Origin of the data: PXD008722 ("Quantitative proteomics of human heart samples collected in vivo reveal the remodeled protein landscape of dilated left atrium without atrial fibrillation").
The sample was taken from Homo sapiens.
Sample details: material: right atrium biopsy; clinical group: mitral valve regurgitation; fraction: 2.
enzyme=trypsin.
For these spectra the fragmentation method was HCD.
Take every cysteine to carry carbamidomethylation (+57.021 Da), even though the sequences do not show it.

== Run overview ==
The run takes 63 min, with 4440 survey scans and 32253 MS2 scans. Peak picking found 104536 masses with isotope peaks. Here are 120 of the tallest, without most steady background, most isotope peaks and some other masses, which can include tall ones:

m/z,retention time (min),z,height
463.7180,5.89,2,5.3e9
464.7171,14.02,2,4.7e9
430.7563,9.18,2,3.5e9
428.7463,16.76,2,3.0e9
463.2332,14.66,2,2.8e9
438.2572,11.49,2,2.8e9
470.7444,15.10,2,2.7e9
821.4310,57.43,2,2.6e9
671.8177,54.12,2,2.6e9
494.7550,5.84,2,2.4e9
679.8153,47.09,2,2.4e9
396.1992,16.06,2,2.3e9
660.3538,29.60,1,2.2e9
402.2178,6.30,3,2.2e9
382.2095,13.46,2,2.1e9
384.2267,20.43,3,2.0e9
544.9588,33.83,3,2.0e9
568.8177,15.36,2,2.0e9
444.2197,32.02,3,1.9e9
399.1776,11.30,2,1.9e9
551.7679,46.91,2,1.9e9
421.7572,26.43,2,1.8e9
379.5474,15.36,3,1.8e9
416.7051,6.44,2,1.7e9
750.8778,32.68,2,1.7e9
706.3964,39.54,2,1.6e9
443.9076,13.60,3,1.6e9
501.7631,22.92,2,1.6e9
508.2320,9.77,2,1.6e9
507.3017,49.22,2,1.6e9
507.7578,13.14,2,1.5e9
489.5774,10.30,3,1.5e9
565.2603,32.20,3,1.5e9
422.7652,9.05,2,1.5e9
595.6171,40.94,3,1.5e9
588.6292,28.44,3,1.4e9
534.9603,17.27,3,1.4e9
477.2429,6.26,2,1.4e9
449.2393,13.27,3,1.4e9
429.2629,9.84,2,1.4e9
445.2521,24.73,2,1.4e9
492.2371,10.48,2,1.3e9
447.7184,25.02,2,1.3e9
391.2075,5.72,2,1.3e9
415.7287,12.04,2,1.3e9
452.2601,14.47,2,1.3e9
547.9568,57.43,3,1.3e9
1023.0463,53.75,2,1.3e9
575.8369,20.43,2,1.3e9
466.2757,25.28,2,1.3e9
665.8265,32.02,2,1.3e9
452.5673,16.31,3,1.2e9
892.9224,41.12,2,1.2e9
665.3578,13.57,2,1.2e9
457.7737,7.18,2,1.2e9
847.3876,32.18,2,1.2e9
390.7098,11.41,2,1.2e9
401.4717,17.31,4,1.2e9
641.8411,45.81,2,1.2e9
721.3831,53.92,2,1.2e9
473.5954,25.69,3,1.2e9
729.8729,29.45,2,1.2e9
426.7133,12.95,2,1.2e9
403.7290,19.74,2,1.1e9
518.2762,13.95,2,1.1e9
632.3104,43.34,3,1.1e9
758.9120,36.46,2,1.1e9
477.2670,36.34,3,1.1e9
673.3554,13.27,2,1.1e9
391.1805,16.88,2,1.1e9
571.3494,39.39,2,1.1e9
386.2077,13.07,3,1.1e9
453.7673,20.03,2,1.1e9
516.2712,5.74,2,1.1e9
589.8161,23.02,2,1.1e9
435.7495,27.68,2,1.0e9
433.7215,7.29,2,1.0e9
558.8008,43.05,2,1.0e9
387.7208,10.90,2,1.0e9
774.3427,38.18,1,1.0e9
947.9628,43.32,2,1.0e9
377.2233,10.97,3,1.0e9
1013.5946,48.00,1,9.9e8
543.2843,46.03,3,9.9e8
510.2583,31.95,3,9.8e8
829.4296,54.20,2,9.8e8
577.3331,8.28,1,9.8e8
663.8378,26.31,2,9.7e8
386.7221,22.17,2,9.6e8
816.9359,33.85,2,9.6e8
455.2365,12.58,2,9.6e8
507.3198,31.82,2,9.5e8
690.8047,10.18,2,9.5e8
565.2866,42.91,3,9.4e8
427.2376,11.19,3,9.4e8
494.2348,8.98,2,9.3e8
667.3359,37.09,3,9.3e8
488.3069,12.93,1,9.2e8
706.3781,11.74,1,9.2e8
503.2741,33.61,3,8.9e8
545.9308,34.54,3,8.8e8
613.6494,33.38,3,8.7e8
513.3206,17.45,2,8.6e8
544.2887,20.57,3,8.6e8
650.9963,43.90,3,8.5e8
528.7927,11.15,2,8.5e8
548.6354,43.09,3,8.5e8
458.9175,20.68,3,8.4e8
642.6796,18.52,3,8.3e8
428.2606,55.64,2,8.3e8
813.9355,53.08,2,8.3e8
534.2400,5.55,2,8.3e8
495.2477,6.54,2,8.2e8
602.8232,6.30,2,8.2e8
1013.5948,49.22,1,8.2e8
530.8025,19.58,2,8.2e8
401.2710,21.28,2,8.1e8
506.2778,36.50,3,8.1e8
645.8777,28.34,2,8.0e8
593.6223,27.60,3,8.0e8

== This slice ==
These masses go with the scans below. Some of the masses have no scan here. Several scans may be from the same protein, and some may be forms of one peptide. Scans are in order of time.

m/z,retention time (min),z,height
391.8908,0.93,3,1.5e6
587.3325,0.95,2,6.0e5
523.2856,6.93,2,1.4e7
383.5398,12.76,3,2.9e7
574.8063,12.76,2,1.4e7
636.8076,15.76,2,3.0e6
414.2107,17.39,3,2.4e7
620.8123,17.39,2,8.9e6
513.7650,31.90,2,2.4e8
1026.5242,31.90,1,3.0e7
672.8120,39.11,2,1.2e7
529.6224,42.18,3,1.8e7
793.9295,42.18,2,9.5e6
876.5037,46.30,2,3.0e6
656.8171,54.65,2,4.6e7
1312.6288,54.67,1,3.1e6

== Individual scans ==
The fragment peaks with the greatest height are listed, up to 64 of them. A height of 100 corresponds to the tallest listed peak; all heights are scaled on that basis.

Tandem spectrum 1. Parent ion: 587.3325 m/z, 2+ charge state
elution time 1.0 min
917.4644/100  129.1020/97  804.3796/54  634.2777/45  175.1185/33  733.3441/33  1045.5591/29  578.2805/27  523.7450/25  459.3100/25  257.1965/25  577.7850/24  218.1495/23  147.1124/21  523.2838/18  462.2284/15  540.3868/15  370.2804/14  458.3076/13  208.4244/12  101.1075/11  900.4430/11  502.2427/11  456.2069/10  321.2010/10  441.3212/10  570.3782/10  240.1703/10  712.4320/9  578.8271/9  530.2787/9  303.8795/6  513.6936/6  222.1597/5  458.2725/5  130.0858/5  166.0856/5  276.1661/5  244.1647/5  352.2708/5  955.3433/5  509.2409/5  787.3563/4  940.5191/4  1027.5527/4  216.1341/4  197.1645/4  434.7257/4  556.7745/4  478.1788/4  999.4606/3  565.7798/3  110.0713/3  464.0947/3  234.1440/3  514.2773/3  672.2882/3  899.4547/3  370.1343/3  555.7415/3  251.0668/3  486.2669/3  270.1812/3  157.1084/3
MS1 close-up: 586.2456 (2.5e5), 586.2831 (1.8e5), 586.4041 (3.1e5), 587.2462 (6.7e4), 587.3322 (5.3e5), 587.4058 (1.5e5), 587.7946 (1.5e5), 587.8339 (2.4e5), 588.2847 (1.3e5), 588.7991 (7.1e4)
First choice: KKLAVGDNNSK
Assignment confidence: very high
Assigned peaks:
917.4644/100 [y9]  129.1020/97 [y1-H2O]  804.3796/54 [y8]  634.2777/45 [y6]  175.1185/33 [n/a]  733.3441/33 [y7]  1045.5591/29 [y10]  578.2805/27 [n/a]  523.7450/25 [n/a]  459.3100/25 [n/a]  257.1965/25 [b2]  577.7850/24 [n/a]  218.1495/23 [n/a]  147.1124/21 [y1]  523.2838/18 [y10²⁺]  462.2284/15 [y4]  540.3868/15 [b5]  370.2804/14 [b3]  458.3076/13 [n/a]  208.4244/12 [n/a]  101.1075/11 [a1]  900.4430/11 [y9-NH3]  502.2427/11 [n/a]  456.2069/10 [n/a]  321.2010/10 [n/a]  441.3212/10 [b4]  570.3782/10 [n/a]  240.1703/10 [b2-NH3]  712.4320/9 [b7]  578.8271/9 [n/a]  530.2787/9 [n/a]  303.8795/6 [n/a]  513.6936/6 [n/a]  222.1597/5 [n/a]  458.2725/5 [n/a]  130.0858/5 [y1-NH3]  166.0856/5 [n/a]  276.1661/5 [n/a]  244.1647/5 [n/a]  352.2708/5 [b3-H2O]  955.3433/5 [n/a]  509.2409/5 [n/a]  787.3563/4 [y8-NH3]  940.5191/4 [b9]  1027.5527/4 [b10]  216.1341/4 [y2-H2O]  197.1645/4 [n/a]  434.7257/4 [n/a]  556.7745/4 [n/a]  478.1788/4 [n/a]  999.4606/3 [n/a]  565.7798/3 [n/a]  110.0713/3 [n/a]  464.0947/3 [n/a]  234.1440/3 [y2]  514.2773/3 [b10²⁺]  672.2882/3 [n/a]  899.4547/3 [y9-H2O]  370.1343/3 [n/a]  555.7415/3 [n/a]  251.0668/3 [n/a]  486.2669/3 [n/a]  270.1812/3 [n/a]  157.1084/3 [n/a]

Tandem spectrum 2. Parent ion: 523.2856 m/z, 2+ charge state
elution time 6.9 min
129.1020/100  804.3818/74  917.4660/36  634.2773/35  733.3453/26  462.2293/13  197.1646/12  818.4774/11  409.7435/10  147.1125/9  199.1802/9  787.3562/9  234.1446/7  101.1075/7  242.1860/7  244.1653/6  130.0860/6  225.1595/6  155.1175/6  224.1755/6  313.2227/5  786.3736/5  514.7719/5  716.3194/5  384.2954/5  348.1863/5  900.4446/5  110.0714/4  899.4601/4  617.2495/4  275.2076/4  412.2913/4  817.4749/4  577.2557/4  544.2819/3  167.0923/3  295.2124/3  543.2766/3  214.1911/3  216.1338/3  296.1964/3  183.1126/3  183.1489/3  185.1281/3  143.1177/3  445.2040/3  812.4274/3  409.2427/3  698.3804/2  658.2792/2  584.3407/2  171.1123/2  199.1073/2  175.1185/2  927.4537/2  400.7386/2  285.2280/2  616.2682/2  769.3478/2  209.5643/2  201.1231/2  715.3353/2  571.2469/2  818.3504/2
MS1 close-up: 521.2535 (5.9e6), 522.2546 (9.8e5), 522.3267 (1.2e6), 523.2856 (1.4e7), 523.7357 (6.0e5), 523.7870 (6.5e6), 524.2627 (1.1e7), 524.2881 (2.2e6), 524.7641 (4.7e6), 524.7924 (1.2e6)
Relative to scan 1, the neutral mass is about 128.09 Da lighter. Shared peaks include that scan's y1, y2, y4, y6, y7, y8 and y9. Shifted by that mass: that scan's b3 to 242.1860 (b2 here), b4 to 313.2227 (b3 here), b5 to 412.2913 (b4 here), b7 to 584.3407 (b6 here), b9 to 812.4274 (b8 here).
First choice: KLAVGDNNSK
Assignment confidence: very high
Assigned peaks:
129.1020/100 [y1-H2O]  804.3818/74 [y8]  917.4660/36 [y9]  634.2773/35 [y6]  733.3453/26 [y7]  462.2293/13 [y4]  197.1646/12 [n/a]  818.4774/11 [n/a]  409.7435/10 [n/a]  147.1125/9 [y1]  199.1802/9 [n/a]  787.3562/9 [y8-NH3]  234.1446/7 [y2]  101.1075/7 [a1]  242.1860/7 [b2]  244.1653/6 [n/a]  130.0860/6 [y1-NH3]  225.1595/6 [b2-NH3]  155.1175/6 [n/a]  224.1755/6 [b2-H2O]  313.2227/5 [b3]  786.3736/5 [y8-H2O]  514.7719/5 [p-NH3²⁺]  716.3194/5 [y7-NH3]  384.2954/5 [a4]  348.1863/5 [y3]  900.4446/5 [y9-NH3]  110.0714/4 [n/a]  899.4601/4 [b9]  617.2495/4 [y6-NH3]  275.2076/4 [n/a]  412.2913/4 [b4]  817.4749/4 [n/a]  577.2557/4 [y5]  544.2819/3 [n/a]  167.0923/3 [n/a]  295.2124/3 [b3-H2O]  543.2766/3 [n/a]  214.1911/3 [a2]  216.1338/3 [y2-H2O]  296.1964/3 [b3-NH3]  183.1126/3 [n/a]  183.1489/3 [n/a]  185.1281/3 [internal LA]  143.1177/3 [internal AV-CO]  445.2040/3 [y4-NH3]  812.4274/3 [b8]  409.2427/3 [n/a]  698.3804/2 [b7]  658.2792/2 [n/a]  584.3407/2 [b6]  171.1123/2 [internal AV]  199.1073/2 [n/a]  175.1185/2 [n/a]  927.4537/2 [n/a]  400.7386/2 [n/a]  285.2280/2 [a3]  616.2682/2 [y6-H2O]  769.3478/2 [n/a]  209.5643/2 [n/a]  201.1231/2 [n/a]  715.3353/2 [y7-H2O]  571.2469/2 [n/a]  818.3504/2 [n/a]

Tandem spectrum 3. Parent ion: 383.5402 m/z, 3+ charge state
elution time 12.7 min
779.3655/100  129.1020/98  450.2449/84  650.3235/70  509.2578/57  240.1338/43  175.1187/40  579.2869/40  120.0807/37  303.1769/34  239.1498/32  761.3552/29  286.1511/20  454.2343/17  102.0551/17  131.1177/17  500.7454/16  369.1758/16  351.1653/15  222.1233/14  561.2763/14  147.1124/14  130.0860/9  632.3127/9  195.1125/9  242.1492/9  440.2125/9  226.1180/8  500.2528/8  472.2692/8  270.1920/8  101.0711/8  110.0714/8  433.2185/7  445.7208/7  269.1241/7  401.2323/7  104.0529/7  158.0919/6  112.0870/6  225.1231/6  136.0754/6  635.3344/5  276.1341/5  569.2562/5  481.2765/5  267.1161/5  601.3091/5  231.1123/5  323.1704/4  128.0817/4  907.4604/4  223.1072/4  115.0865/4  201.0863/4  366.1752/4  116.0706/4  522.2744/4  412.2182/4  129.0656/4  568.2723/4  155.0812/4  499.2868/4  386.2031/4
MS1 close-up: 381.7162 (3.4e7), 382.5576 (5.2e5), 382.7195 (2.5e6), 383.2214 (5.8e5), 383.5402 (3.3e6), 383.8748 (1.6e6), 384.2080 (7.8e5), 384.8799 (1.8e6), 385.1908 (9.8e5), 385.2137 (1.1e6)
First choice: LQKEAEFQR
Assignment confidence: very high
Assigned peaks:
779.3655/100 [y6]  129.1020/98 [n/a]  450.2449/84 [y3]  650.3235/70 [y5]  509.2578/57 [y8-H2O²⁺]  240.1338/43 [n/a]  175.1187/40 [y1]  579.2869/40 [y4]  120.0807/37 [imm F]  303.1769/34 [y2]  239.1498/32 [n/a]  761.3552/29 [y6-H2O]  286.1511/20 [y2-NH3]  454.2343/17 [y7²⁺]  102.0551/17 [imm E]  131.1177/17 [n/a]  500.7454/16 [n/a]  369.1758/16 [n/a]  351.1653/15 [n/a]  222.1233/14 [n/a]  561.2763/14 [y4-H2O]  147.1124/14 [n/a]  130.0860/9 [n/a]  632.3127/9 [y5-H2O]  195.1125/9 [n/a]  242.1492/9 [b2]  440.2125/9 [n/a]  226.1180/8 [n/a]  500.2528/8 [n/a]  472.2692/8 [n/a]  270.1920/8 [n/a]  101.0711/8 [imm Q]  110.0714/8 [n/a]  433.2185/7 [y3-NH3]  445.7208/7 [y7-NH3²⁺]  269.1241/7 [n/a]  401.2323/7 [n/a]  104.0529/7 [n/a]  158.0919/6 [y1-NH3]  112.0870/6 [imm R-NH3]  225.1231/6 [b2-NH3]  136.0754/6 [n/a]  635.3344/5 [n/a]  276.1341/5 [internal FQ]  569.2562/5 [n/a]  481.2765/5 [b4-H2O]  267.1161/5 [n/a]  601.3091/5 [n/a]  231.1123/5 [n/a]  323.1704/4 [n/a]  128.0817/4 [n/a]  907.4604/4 [y7]  223.1072/4 [n/a]  115.0865/4 [n/a]  201.0863/4 [internal EA]  366.1752/4 [n/a]  116.0706/4 [n/a]  522.2744/4 [n/a]  412.2182/4 [n/a]  129.0656/4 [n/a]  568.2723/4 [n/a]  155.0812/4 [n/a]  499.2868/4 [b4]  386.2031/4 [internal QKE]

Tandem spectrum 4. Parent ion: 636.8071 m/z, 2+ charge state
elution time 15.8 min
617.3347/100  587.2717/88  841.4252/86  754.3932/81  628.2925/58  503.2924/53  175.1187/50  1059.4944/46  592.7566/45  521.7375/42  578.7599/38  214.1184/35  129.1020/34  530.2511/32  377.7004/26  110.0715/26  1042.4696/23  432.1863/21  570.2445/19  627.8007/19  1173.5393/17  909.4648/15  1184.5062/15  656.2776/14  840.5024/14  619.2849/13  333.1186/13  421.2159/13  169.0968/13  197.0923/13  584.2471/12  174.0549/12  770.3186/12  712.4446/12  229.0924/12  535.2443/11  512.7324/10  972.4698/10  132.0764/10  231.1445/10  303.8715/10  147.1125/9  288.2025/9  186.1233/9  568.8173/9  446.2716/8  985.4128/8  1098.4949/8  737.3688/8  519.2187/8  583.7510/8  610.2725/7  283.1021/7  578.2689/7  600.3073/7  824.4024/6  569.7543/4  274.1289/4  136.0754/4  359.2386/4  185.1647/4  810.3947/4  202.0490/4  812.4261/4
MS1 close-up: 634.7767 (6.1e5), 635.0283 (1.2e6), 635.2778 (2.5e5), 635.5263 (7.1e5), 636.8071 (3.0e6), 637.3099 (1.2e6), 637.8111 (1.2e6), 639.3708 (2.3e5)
First choice: VNW[Dioxidation]SHNGSAIR
Assignment confidence: high
Assigned peaks:
617.3347/100 [y6]  587.2717/88 [y10²⁺]  841.4252/86 [y8]  754.3932/81 [y7]  628.2925/58 [p-NH3²⁺]  503.2924/53 [y5]  175.1187/50 [y1]  1059.4944/46 [y9]  592.7566/45 [n/a]  521.7375/42 [y9-NH3²⁺]  578.7599/38 [y10-NH3²⁺]  214.1184/35 [b2]  129.1020/34 [n/a]  530.2511/32 [y9²⁺]  377.7004/26 [y7²⁺]  110.0715/26 [imm H]  1042.4696/23 [y9-NH3]  432.1863/21 [b3]  570.2445/19 [n/a]  627.8007/19 [p-H2O²⁺]  1173.5393/17 [y10]  909.4648/15 [n/a]  1184.5062/15 [n/a]  656.2776/14 [b5]  840.5024/14 [n/a]  619.2849/13 [n/a]  333.1186/13 [internal NW[Dioxidation]]  421.2159/13 [y8²⁺]  169.0968/13 [n/a]  197.0923/13 [b2-NH3]  584.2471/12 [n/a]  174.0549/12 [n/a]  770.3186/12 [b6]  712.4446/12 [n/a]  229.0924/12 [n/a]  535.2443/11 [n/a]  512.7324/10 [n/a]  972.4698/10 [n/a]  132.0764/10 [n/a]  231.1445/10 [n/a]  303.8715/10 [n/a]  147.1125/9 [n/a]  288.2025/9 [y2]  186.1233/9 [a2]  568.8173/9 [n/a]  446.2716/8 [y4]  985.4128/8 [b9]  1098.4949/8 [b10]  737.3688/8 [y7-NH3]  519.2187/8 [b4]  583.7510/8 [n/a]  610.2725/7 [n/a]  283.1021/7 [n/a]  578.2689/7 [y10-H2O²⁺]  600.3073/7 [y6-NH3]  824.4024/6 [y8-NH3]  569.7543/4 [n/a]  274.1289/4 [n/a]  136.0754/4 [n/a]  359.2386/4 [y3]  185.1647/4 [n/a]  810.3947/4 [n/a]  202.0490/4 [n/a]  812.4261/4 [n/a]

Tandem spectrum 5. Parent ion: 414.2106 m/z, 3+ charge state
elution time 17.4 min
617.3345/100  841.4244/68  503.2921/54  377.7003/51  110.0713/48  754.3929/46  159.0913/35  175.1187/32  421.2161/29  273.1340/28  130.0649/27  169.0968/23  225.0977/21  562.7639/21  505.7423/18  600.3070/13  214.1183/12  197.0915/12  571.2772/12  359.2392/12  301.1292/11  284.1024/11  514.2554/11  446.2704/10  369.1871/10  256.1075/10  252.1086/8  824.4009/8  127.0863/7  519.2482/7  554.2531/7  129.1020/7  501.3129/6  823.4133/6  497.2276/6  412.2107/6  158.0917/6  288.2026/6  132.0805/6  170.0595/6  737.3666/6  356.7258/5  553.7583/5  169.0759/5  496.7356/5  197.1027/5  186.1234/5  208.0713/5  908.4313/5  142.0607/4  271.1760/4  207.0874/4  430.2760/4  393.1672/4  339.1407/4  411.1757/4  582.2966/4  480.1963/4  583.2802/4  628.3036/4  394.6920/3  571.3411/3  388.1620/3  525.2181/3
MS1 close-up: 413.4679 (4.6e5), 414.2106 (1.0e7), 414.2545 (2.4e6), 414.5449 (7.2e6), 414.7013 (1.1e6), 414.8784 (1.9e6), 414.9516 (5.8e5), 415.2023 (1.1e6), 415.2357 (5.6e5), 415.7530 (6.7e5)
Relative to scan 4, the neutral mass is about 31.99 Da lighter. The peaks in common include that scan's y3, y4, y5, y6, y7, y7²⁺, y8 and y8²⁺. Shifted by that mass, divided by the ion's charge: scan 4's y9²⁺ to 514.2554, y10²⁺ to 571.2772.
First choice: VNWSHNGSAIR
Assignment confidence: very high
Assigned peaks:
617.3345/100 [y6]  841.4244/68 [y8]  503.2921/54 [y5]  377.7003/51 [y7²⁺]  110.0713/48 [imm H]  754.3929/46 [y7]  159.0913/35 [imm W]  175.1187/32 [y1]  421.2161/29 [y8²⁺]  273.1340/28 [internal NW-CO]  130.0649/27 [n/a]  169.0968/23 [n/a]  225.0977/21 [internal SH]  562.7639/21 [y10-NH3²⁺]  505.7423/18 [y9-NH3²⁺]  600.3070/13 [y6-NH3]  214.1183/12 [b2]  197.0915/12 [b2-NH3]  571.2772/12 [y10²⁺]  359.2392/12 [y3]  301.1292/11 [internal NW]  284.1024/11 [n/a]  514.2554/11 [y9²⁺]  446.2704/10 [y4]  369.1871/10 [y7-NH3²⁺]  256.1075/10 [n/a]  252.1086/8 [internal HN]  824.4009/8 [y8-NH3]  127.0863/7 [n/a]  519.2482/7 [n/a]  554.2531/7 [n/a]  129.1020/7 [n/a]  501.3129/6 [n/a]  823.4133/6 [y8-H2O]  497.2276/6 [n/a]  412.2107/6 [y8-H2O²⁺]  158.0917/6 [y1-NH3]  288.2026/6 [y2]  132.0805/6 [n/a]  170.0595/6 [n/a]  737.3666/6 [y7-NH3]  356.7258/5 [n/a]  553.7583/5 [n/a]  169.0759/5 [n/a]  496.7356/5 [n/a]  197.1027/5 [internal SH-CO]  186.1234/5 [a2]  208.0713/5 [n/a]  908.4313/5 [n/a]  142.0607/4 [n/a]  271.1760/4 [y2-NH3]  207.0874/4 [internal SH-H2O]  430.2760/4 [n/a]  393.1672/4 [internal WSH-H2O]  339.1407/4 [internal SHN]  411.1757/4 [internal WSH]  582.2966/4 [n/a]  480.1963/4 [n/a]  583.2802/4 [n/a]  628.3036/4 [n/a]  394.6920/3 [n/a]  571.3411/3 [n/a]  388.1620/3 [internal NWS]  525.2181/3 [internal NWSH]

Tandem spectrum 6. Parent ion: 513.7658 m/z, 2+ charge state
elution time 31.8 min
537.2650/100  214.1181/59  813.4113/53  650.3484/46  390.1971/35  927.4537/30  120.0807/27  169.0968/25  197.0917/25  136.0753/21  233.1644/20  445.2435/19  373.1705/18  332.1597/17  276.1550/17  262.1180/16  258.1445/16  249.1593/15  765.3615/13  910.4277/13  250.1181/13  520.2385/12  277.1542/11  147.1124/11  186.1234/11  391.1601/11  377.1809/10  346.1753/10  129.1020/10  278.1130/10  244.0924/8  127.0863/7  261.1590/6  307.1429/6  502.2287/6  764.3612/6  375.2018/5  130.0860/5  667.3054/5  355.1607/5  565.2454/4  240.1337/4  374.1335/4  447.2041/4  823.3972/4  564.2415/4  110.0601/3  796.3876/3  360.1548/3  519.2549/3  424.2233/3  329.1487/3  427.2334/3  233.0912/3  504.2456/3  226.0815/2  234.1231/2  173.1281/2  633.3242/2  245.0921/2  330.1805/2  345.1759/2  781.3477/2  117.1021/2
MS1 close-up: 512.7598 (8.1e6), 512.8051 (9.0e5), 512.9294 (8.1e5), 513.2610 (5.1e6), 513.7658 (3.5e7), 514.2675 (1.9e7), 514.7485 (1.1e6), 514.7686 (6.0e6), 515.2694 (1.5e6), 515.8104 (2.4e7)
First choice: VNYIFNEK
Assignment confidence: very high
Assigned peaks:
537.2650/100 [y4]  214.1181/59 [b2]  813.4113/53 [y6]  650.3484/46 [y5]  390.1971/35 [y3]  927.4537/30 [y7]  120.0807/27 [imm F]  169.0968/25 [n/a]  197.0917/25 [b2-NH3]  136.0753/21 [imm Y]  233.1644/20 [internal IF-CO]  445.2435/19 [n/a]  373.1705/18 [y3-NH3]  332.1597/17 [n/a]  276.1550/17 [y2]  262.1180/16 [internal FN]  258.1445/16 [y2-H2O]  249.1593/15 [internal YI-CO]  765.3615/13 [n/a]  910.4277/13 [y7-NH3]  250.1181/13 [internal NY-CO]  520.2385/12 [y4-NH3]  277.1542/11 [internal YI]  147.1124/11 [y1]  186.1234/11 [a2]  391.1601/11 [internal FNE]  377.1809/10 [b3]  346.1753/10 [n/a]  129.1020/10 [y1-H2O]  278.1130/10 [internal NY]  244.0924/8 [internal NE]  127.0863/7 [n/a]  261.1590/6 [internal IF]  307.1429/6 [n/a]  502.2287/6 [n/a]  764.3612/6 [n/a]  375.2018/5 [internal IFN]  130.0860/5 [y1-NH3]  667.3054/5 [n/a]  355.1607/5 [n/a]  565.2454/4 [n/a]  240.1337/4 [n/a]  374.1335/4 [n/a]  447.2041/4 [n/a]  823.3972/4 [n/a]  564.2415/4 [n/a]  110.0601/3 [n/a]  796.3876/3 [y6-NH3]  360.1548/3 [b3-NH3]  519.2549/3 [y4-H2O]  424.2233/3 [internal YIF]  329.1487/3 [n/a]  427.2334/3 [n/a]  233.0912/3 [n/a]  504.2456/3 [internal IFNE]  226.0815/2 [internal NE-H2O]  234.1231/2 [internal FN-CO]  173.1281/2 [n/a]  633.3242/2 [y5-NH3]  245.0921/2 [n/a]  330.1805/2 [n/a]  345.1759/2 [n/a]  781.3477/2 [n/a]  117.1021/2 [n/a]

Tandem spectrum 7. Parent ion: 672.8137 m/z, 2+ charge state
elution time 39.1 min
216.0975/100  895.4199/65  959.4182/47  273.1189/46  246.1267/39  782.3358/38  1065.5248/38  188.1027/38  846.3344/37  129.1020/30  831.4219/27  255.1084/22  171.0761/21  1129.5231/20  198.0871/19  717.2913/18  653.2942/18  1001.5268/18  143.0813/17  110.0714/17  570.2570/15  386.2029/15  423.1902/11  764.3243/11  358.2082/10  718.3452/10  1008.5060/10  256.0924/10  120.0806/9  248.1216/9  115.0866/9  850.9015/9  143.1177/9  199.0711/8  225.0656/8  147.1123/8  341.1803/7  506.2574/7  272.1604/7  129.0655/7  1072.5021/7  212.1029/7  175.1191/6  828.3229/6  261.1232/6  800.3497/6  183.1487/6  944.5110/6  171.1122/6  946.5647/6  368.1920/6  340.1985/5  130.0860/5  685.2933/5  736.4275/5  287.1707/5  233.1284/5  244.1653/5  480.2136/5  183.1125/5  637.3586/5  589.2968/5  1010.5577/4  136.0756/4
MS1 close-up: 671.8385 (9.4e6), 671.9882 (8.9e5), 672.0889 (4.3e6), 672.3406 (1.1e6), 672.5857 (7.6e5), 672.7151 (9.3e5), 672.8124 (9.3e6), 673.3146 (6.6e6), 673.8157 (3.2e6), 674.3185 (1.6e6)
First choice: NTGIIEM[Oxidation]FM[Oxidation]EK
Assignment confidence: very high
Assigned peaks:
216.0975/100 [b2]  895.4199/65 [y7-CH4SO]  959.4182/47 [y7]  273.1189/46 [b3]  246.1267/39 [n/a]  782.3358/38 [y6-CH4SO]  1065.5248/38 [y9-CH4SO]  188.1027/38 [a2]  846.3344/37 [y6]  129.1020/30 [y1-H2O]  831.4219/27 [n/a]  255.1084/22 [b3-H2O]  171.0761/21 [n/a]  1129.5231/20 [y9]  198.0871/19 [b2-H2O]  717.2913/18 [y5]  653.2942/18 [y5-CH4SO]  1001.5268/18 [n/a]  143.0813/17 [n/a]  110.0714/17 [n/a]  570.2570/15 [y4]  386.2029/15 [b4]  423.1902/11 [y3]  764.3243/11 [n/a]  358.2082/10 [a4]  718.3452/10 [n/a]  1008.5060/10 [y8-CH4SO]  256.0924/10 [b3-NH3]  120.0806/9 [imm F]  248.1216/9 [n/a]  115.0866/9 [n/a]  850.9015/9 [n/a]  143.1177/9 [internal GI-CO]  199.0711/8 [b2-NH3]  225.0656/8 [n/a]  147.1123/8 [y1]  341.1803/7 [n/a]  506.2574/7 [y4-CH4SO]  272.1604/7 [internal TGI]  129.0655/7 [n/a]  1072.5021/7 [y8]  212.1029/7 [n/a]  175.1191/6 [n/a]  828.3229/6 [y6-H2O]  261.1232/6 [n/a]  800.3497/6 [n/a]  183.1487/6 [n/a]  944.5110/6 [n/a]  171.1122/6 [internal GI]  946.5647/6 [n/a]  368.1920/6 [b4-H2O]  340.1985/5 [n/a]  130.0860/5 [y1-NH3]  685.2933/5 [n/a]  736.4275/5 [n/a]  287.1707/5 [n/a]  233.1284/5 [n/a]  244.1653/5 [n/a]  480.2136/5 [y7²⁺]  183.1125/5 [n/a]  637.3586/5 [n/a]  589.2968/5 [n/a]  1010.5577/4 [n/a]  136.0756/4 [n/a]

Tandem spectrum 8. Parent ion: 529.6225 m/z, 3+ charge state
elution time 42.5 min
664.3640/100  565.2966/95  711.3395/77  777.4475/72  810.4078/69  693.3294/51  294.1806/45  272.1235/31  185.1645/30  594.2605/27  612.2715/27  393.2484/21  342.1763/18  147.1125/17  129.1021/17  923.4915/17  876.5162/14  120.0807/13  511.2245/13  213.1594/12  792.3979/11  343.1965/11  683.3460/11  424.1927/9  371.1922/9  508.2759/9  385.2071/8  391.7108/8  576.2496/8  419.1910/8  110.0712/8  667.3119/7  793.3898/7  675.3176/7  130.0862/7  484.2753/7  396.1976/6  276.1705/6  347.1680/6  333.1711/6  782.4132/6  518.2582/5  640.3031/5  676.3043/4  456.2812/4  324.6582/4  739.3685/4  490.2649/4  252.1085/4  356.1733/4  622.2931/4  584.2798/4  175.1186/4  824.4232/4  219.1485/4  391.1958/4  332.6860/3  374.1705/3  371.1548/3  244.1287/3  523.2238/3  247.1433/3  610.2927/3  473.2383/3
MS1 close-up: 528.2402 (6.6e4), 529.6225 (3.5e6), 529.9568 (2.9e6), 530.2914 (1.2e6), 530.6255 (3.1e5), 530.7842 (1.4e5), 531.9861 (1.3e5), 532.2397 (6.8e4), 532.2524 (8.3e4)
First choice: ATNHSTVVLVGDVFK
Assignment confidence: very high
Assigned peaks:
664.3640/100 [y6]  565.2966/95 [y5]  711.3395/77 [b7]  777.4475/72 [y7]  810.4078/69 [b8]  693.3294/51 [b7-H2O]  294.1806/45 [y2]  272.1235/31 [internal VGD]  185.1645/30 [internal VL-CO]  594.2605/27 [b6-H2O]  612.2715/27 [b6]  393.2484/21 [y3]  342.1763/18 [n/a]  147.1125/17 [y1]  129.1021/17 [y1-H2O]  923.4915/17 [b9]  876.5162/14 [y8]  120.0807/13 [imm F]  511.2245/13 [b5]  213.1594/12 [internal VL]  792.3979/11 [b8-H2O]  343.1965/11 [n/a]  683.3460/11 [a7]  424.1927/9 [b4]  371.1922/9 [internal VGDV]  508.2759/9 [y4]  385.2071/8 [internal LVGD]  391.7108/8 [n/a]  576.2496/8 [n/a]  419.1910/8 [internal GDVF]  110.0712/8 [imm H]  667.3119/7 [n/a]  793.3898/7 [n/a]  675.3176/7 [n/a]  130.0862/7 [y1-NH3]  484.2753/7 [n/a]  396.1976/6 [a4]  276.1705/6 [y2-H2O]  347.1680/6 [b7-H2O²⁺]  333.1711/6 [n/a]  782.4132/6 [a8]  518.2582/5 [n/a]  640.3031/5 [n/a]  676.3043/4 [n/a]  456.2812/4 [n/a]  324.6582/4 [n/a]  739.3685/4 [n/a]  490.2649/4 [y4-H2O]  252.1085/4 [internal NH]  356.1733/4 [b7²⁺]  622.2931/4 [n/a]  584.2798/4 [a6]  175.1186/4 [n/a]  824.4232/4 [n/a]  219.1485/4 [internal VF-CO]  391.1958/4 [n/a]  332.6860/3 [y6²⁺]  374.1705/3 [n/a]  371.1548/3 [n/a]  244.1287/3 [n/a]  523.2238/3 [n/a]  247.1433/3 [internal VF]  610.2927/3 [n/a]  473.2383/3 [n/a]

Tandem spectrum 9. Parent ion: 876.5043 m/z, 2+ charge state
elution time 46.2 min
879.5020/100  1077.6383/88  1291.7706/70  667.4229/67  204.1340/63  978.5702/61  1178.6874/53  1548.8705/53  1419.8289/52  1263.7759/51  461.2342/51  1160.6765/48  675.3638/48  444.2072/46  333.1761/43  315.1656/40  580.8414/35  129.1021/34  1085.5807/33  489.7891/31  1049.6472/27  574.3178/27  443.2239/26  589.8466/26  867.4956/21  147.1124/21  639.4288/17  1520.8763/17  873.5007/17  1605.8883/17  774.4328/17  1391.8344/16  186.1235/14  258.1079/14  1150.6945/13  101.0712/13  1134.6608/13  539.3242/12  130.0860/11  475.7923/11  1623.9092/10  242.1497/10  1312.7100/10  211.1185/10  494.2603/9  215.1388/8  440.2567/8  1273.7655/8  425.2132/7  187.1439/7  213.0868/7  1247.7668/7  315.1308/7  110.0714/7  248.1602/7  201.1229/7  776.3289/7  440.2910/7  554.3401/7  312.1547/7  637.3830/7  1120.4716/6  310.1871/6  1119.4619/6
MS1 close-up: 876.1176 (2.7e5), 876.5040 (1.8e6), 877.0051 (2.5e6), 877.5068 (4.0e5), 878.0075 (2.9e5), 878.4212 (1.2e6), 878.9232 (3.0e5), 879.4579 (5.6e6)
First choice: ARVLGGLPDVVTIQEGK
Assignment confidence: very high
Assigned peaks:
879.5020/100 [b9]  1077.6383/88 [b11]  1291.7706/70 [b13]  667.4229/67 [b7]  204.1340/63 [y2]  978.5702/61 [b10]  1178.6874/53 [b12]  1548.8705/53 [b15]  1419.8289/52 [b14]  1263.7759/51 [a13]  461.2342/51 [y4]  1160.6765/48 [b12-H2O]  675.3638/48 [y6]  444.2072/46 [y4-NH3]  333.1761/43 [y3]  315.1656/40 [y3-H2O]  580.8414/35 [b12-H2O²⁺]  129.1021/34 [y1-H2O]  1085.5807/33 [y10]  489.7891/31 [b10²⁺]  1049.6472/27 [a11]  574.3178/27 [y5]  443.2239/26 [y4-H2O]  589.8466/26 [b12²⁺]  867.4956/21 [p-H2O²⁺]  147.1124/21 [y1]  639.4288/17 [a7]  1520.8763/17 [a15]  873.5007/17 [y8]  1605.8883/17 [b16]  774.4328/17 [y7]  1391.8344/16 [a14]  186.1235/14 [y2-H2O]  258.1079/14 [internal QE]  1150.6945/13 [a12]  101.0712/13 [imm Q]  1134.6608/13 [n/a]  539.3242/12 [b11²⁺]  130.0860/11 [y1-NH3]  475.7923/11 [n/a]  1623.9092/10 [n/a]  242.1497/10 [internal IQ]  1312.7100/10 [y13]  211.1185/10 [b2-NH3]  494.2603/9 [n/a]  215.1388/8 [internal TI]  440.2567/8 [b9²⁺]  1273.7655/8 [b13-H2O]  425.2132/7 [n/a]  187.1439/7 [internal TI-CO]  213.0868/7 [internal PD]  1247.7668/7 [n/a]  315.1308/7 [internal QEG]  110.0714/7 [n/a]  248.1602/7 [n/a]  201.1229/7 [internal VT]  776.3289/7 [n/a]  440.2910/7 [n/a]  554.3401/7 [b6]  312.1547/7 [internal PDV]  637.3830/7 [b13-H2O²⁺]  1120.4716/6 [n/a]  310.1871/6 [b3-NH3]  1119.4619/6 [n/a]

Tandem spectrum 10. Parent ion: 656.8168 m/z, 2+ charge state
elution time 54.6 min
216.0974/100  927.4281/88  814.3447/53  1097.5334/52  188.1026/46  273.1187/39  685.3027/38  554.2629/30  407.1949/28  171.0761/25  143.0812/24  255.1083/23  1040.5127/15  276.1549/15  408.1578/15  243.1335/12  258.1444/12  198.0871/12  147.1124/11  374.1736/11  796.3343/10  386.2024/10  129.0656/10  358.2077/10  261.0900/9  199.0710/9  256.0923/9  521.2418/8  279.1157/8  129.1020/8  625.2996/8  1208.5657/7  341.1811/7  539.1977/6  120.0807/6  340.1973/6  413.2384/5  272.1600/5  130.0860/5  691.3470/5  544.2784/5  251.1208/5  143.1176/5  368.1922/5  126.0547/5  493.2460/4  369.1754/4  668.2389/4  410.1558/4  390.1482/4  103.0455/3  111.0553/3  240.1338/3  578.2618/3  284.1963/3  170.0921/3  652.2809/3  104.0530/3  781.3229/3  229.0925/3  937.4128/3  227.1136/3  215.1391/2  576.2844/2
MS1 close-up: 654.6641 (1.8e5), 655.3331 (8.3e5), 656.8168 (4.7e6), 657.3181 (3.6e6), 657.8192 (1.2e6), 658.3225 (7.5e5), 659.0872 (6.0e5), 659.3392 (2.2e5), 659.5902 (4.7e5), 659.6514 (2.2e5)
Against scan 7, the neutral mass is about 31.99 Da lighter. Recurring here: scan 7's b2, b3, b4 and y1. Moved by the same mass: that scan's y5 to 685.3027, y6 to 814.3447, y7 to 927.4281, y8 to 1040.5127, y9 to 1097.5334.
First choice: NTGIIEMFMEK
Assignment confidence: very high
Assigned peaks:
216.0974/100 [b2]  927.4281/88 [y7]  814.3447/53 [y6]  1097.5334/52 [y9]  188.1026/46 [a2]  273.1187/39 [b3]  685.3027/38 [y5]  554.2629/30 [y4]  407.1949/28 [y3]  171.0761/25 [n/a]  143.0812/24 [n/a]  255.1083/23 [b3-H2O]  1040.5127/15 [y8]  276.1549/15 [y2]  408.1578/15 [internal EMF]  243.1335/12 [internal IE]  258.1444/12 [y2-H2O]  198.0871/12 [b2-H2O]  147.1124/11 [y1]  374.1736/11 [internal IEM]  796.3343/10 [y6-H2O]  386.2024/10 [b4]  129.0656/10 [n/a]  358.2077/10 [a4]  261.0900/9 [internal EM]  199.0710/9 [b2-NH3]  256.0923/9 [b3-NH3]  521.2418/8 [internal IEMF]  279.1157/8 [internal MF]  129.1020/8 [y1-H2O]  625.2996/8 [n/a]  1208.5657/7 [n/a]  341.1811/7 [n/a]  539.1977/6 [internal EMFM]  120.0807/6 [imm F]  340.1973/6 [n/a]  413.2384/5 [internal GIIE]  272.1600/5 [internal TGI]  130.0860/5 [y1-NH3]  691.3470/5 [n/a]  544.2784/5 [n/a]  251.1208/5 [internal MF-CO]  143.1176/5 [n/a]  368.1922/5 [b4-H2O]  126.0547/5 [n/a]  493.2460/4 [n/a]  369.1754/4 [b4-NH3]  668.2389/4 [n/a]  410.1558/4 [internal MFM]  390.1482/4 [internal EMF-H2O]  103.0455/3 [n/a]  111.0553/3 [n/a]  240.1338/3 [n/a]  578.2618/3 [n/a]  284.1963/3 [internal GII]  170.0921/3 [n/a]  652.2809/3 [n/a]  104.0530/3 [imm M]  781.3229/3 [n/a]  229.0925/3 [n/a]  937.4128/3 [n/a]  227.1136/3 [n/a]  215.1391/2 [internal IE-CO]  576.2844/2 [n/a]

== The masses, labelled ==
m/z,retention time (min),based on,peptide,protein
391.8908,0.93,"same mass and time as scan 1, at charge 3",KKLAVGDNNSK,IQGAP1
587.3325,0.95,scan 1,KKLAVGDNNSK,IQGAP1
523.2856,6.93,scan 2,KLAVGDNNSK,IQGAP1
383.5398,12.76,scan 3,LQKEAEFQR,MYOM1
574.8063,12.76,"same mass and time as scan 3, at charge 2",LQKEAEFQR,MYOM1
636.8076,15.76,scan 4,VNW[Dioxidation]SHNGSAIR,MYOM1
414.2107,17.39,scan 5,VNWSHNGSAIR,MYOM1
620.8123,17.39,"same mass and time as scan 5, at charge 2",VNWSHNGSAIR,MYOM1
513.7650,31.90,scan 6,VNYIFNEK,MYOM1
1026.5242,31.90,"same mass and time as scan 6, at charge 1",VNYIFNEK,MYOM1
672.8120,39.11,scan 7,NTGIIEM[Oxidation]FM[Oxidation]EK,MYOM1
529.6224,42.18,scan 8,ATNHSTVVLVGDVFK,MYOM1
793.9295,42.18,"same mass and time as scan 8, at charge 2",ATNHSTVVLVGDVFK,MYOM1
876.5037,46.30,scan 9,ARVLGGLPDVVTIQEGK,MYOM1
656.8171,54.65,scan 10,NTGIIEMFMEK,MYOM1
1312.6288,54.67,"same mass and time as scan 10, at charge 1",NTGIIEMFMEK,MYOM1

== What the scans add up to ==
- Scans 1 and 2: 2 peptides of Ras GTPase-activating-like protein IQGAP1 (IQGAP1, P46940). These scans cover residues 674-684 of its 1657 residues.
- Scans 3, 4, 5, 6, 7, 8, 9 and 10: 6 peptides of Myomesin-1 (MYOM1, P52179). These scans cover residues 1275-1282, 1297-1307, 1325-1339, 1341-1349, 1490-1500 and 1572-1588 of its 1685 residues.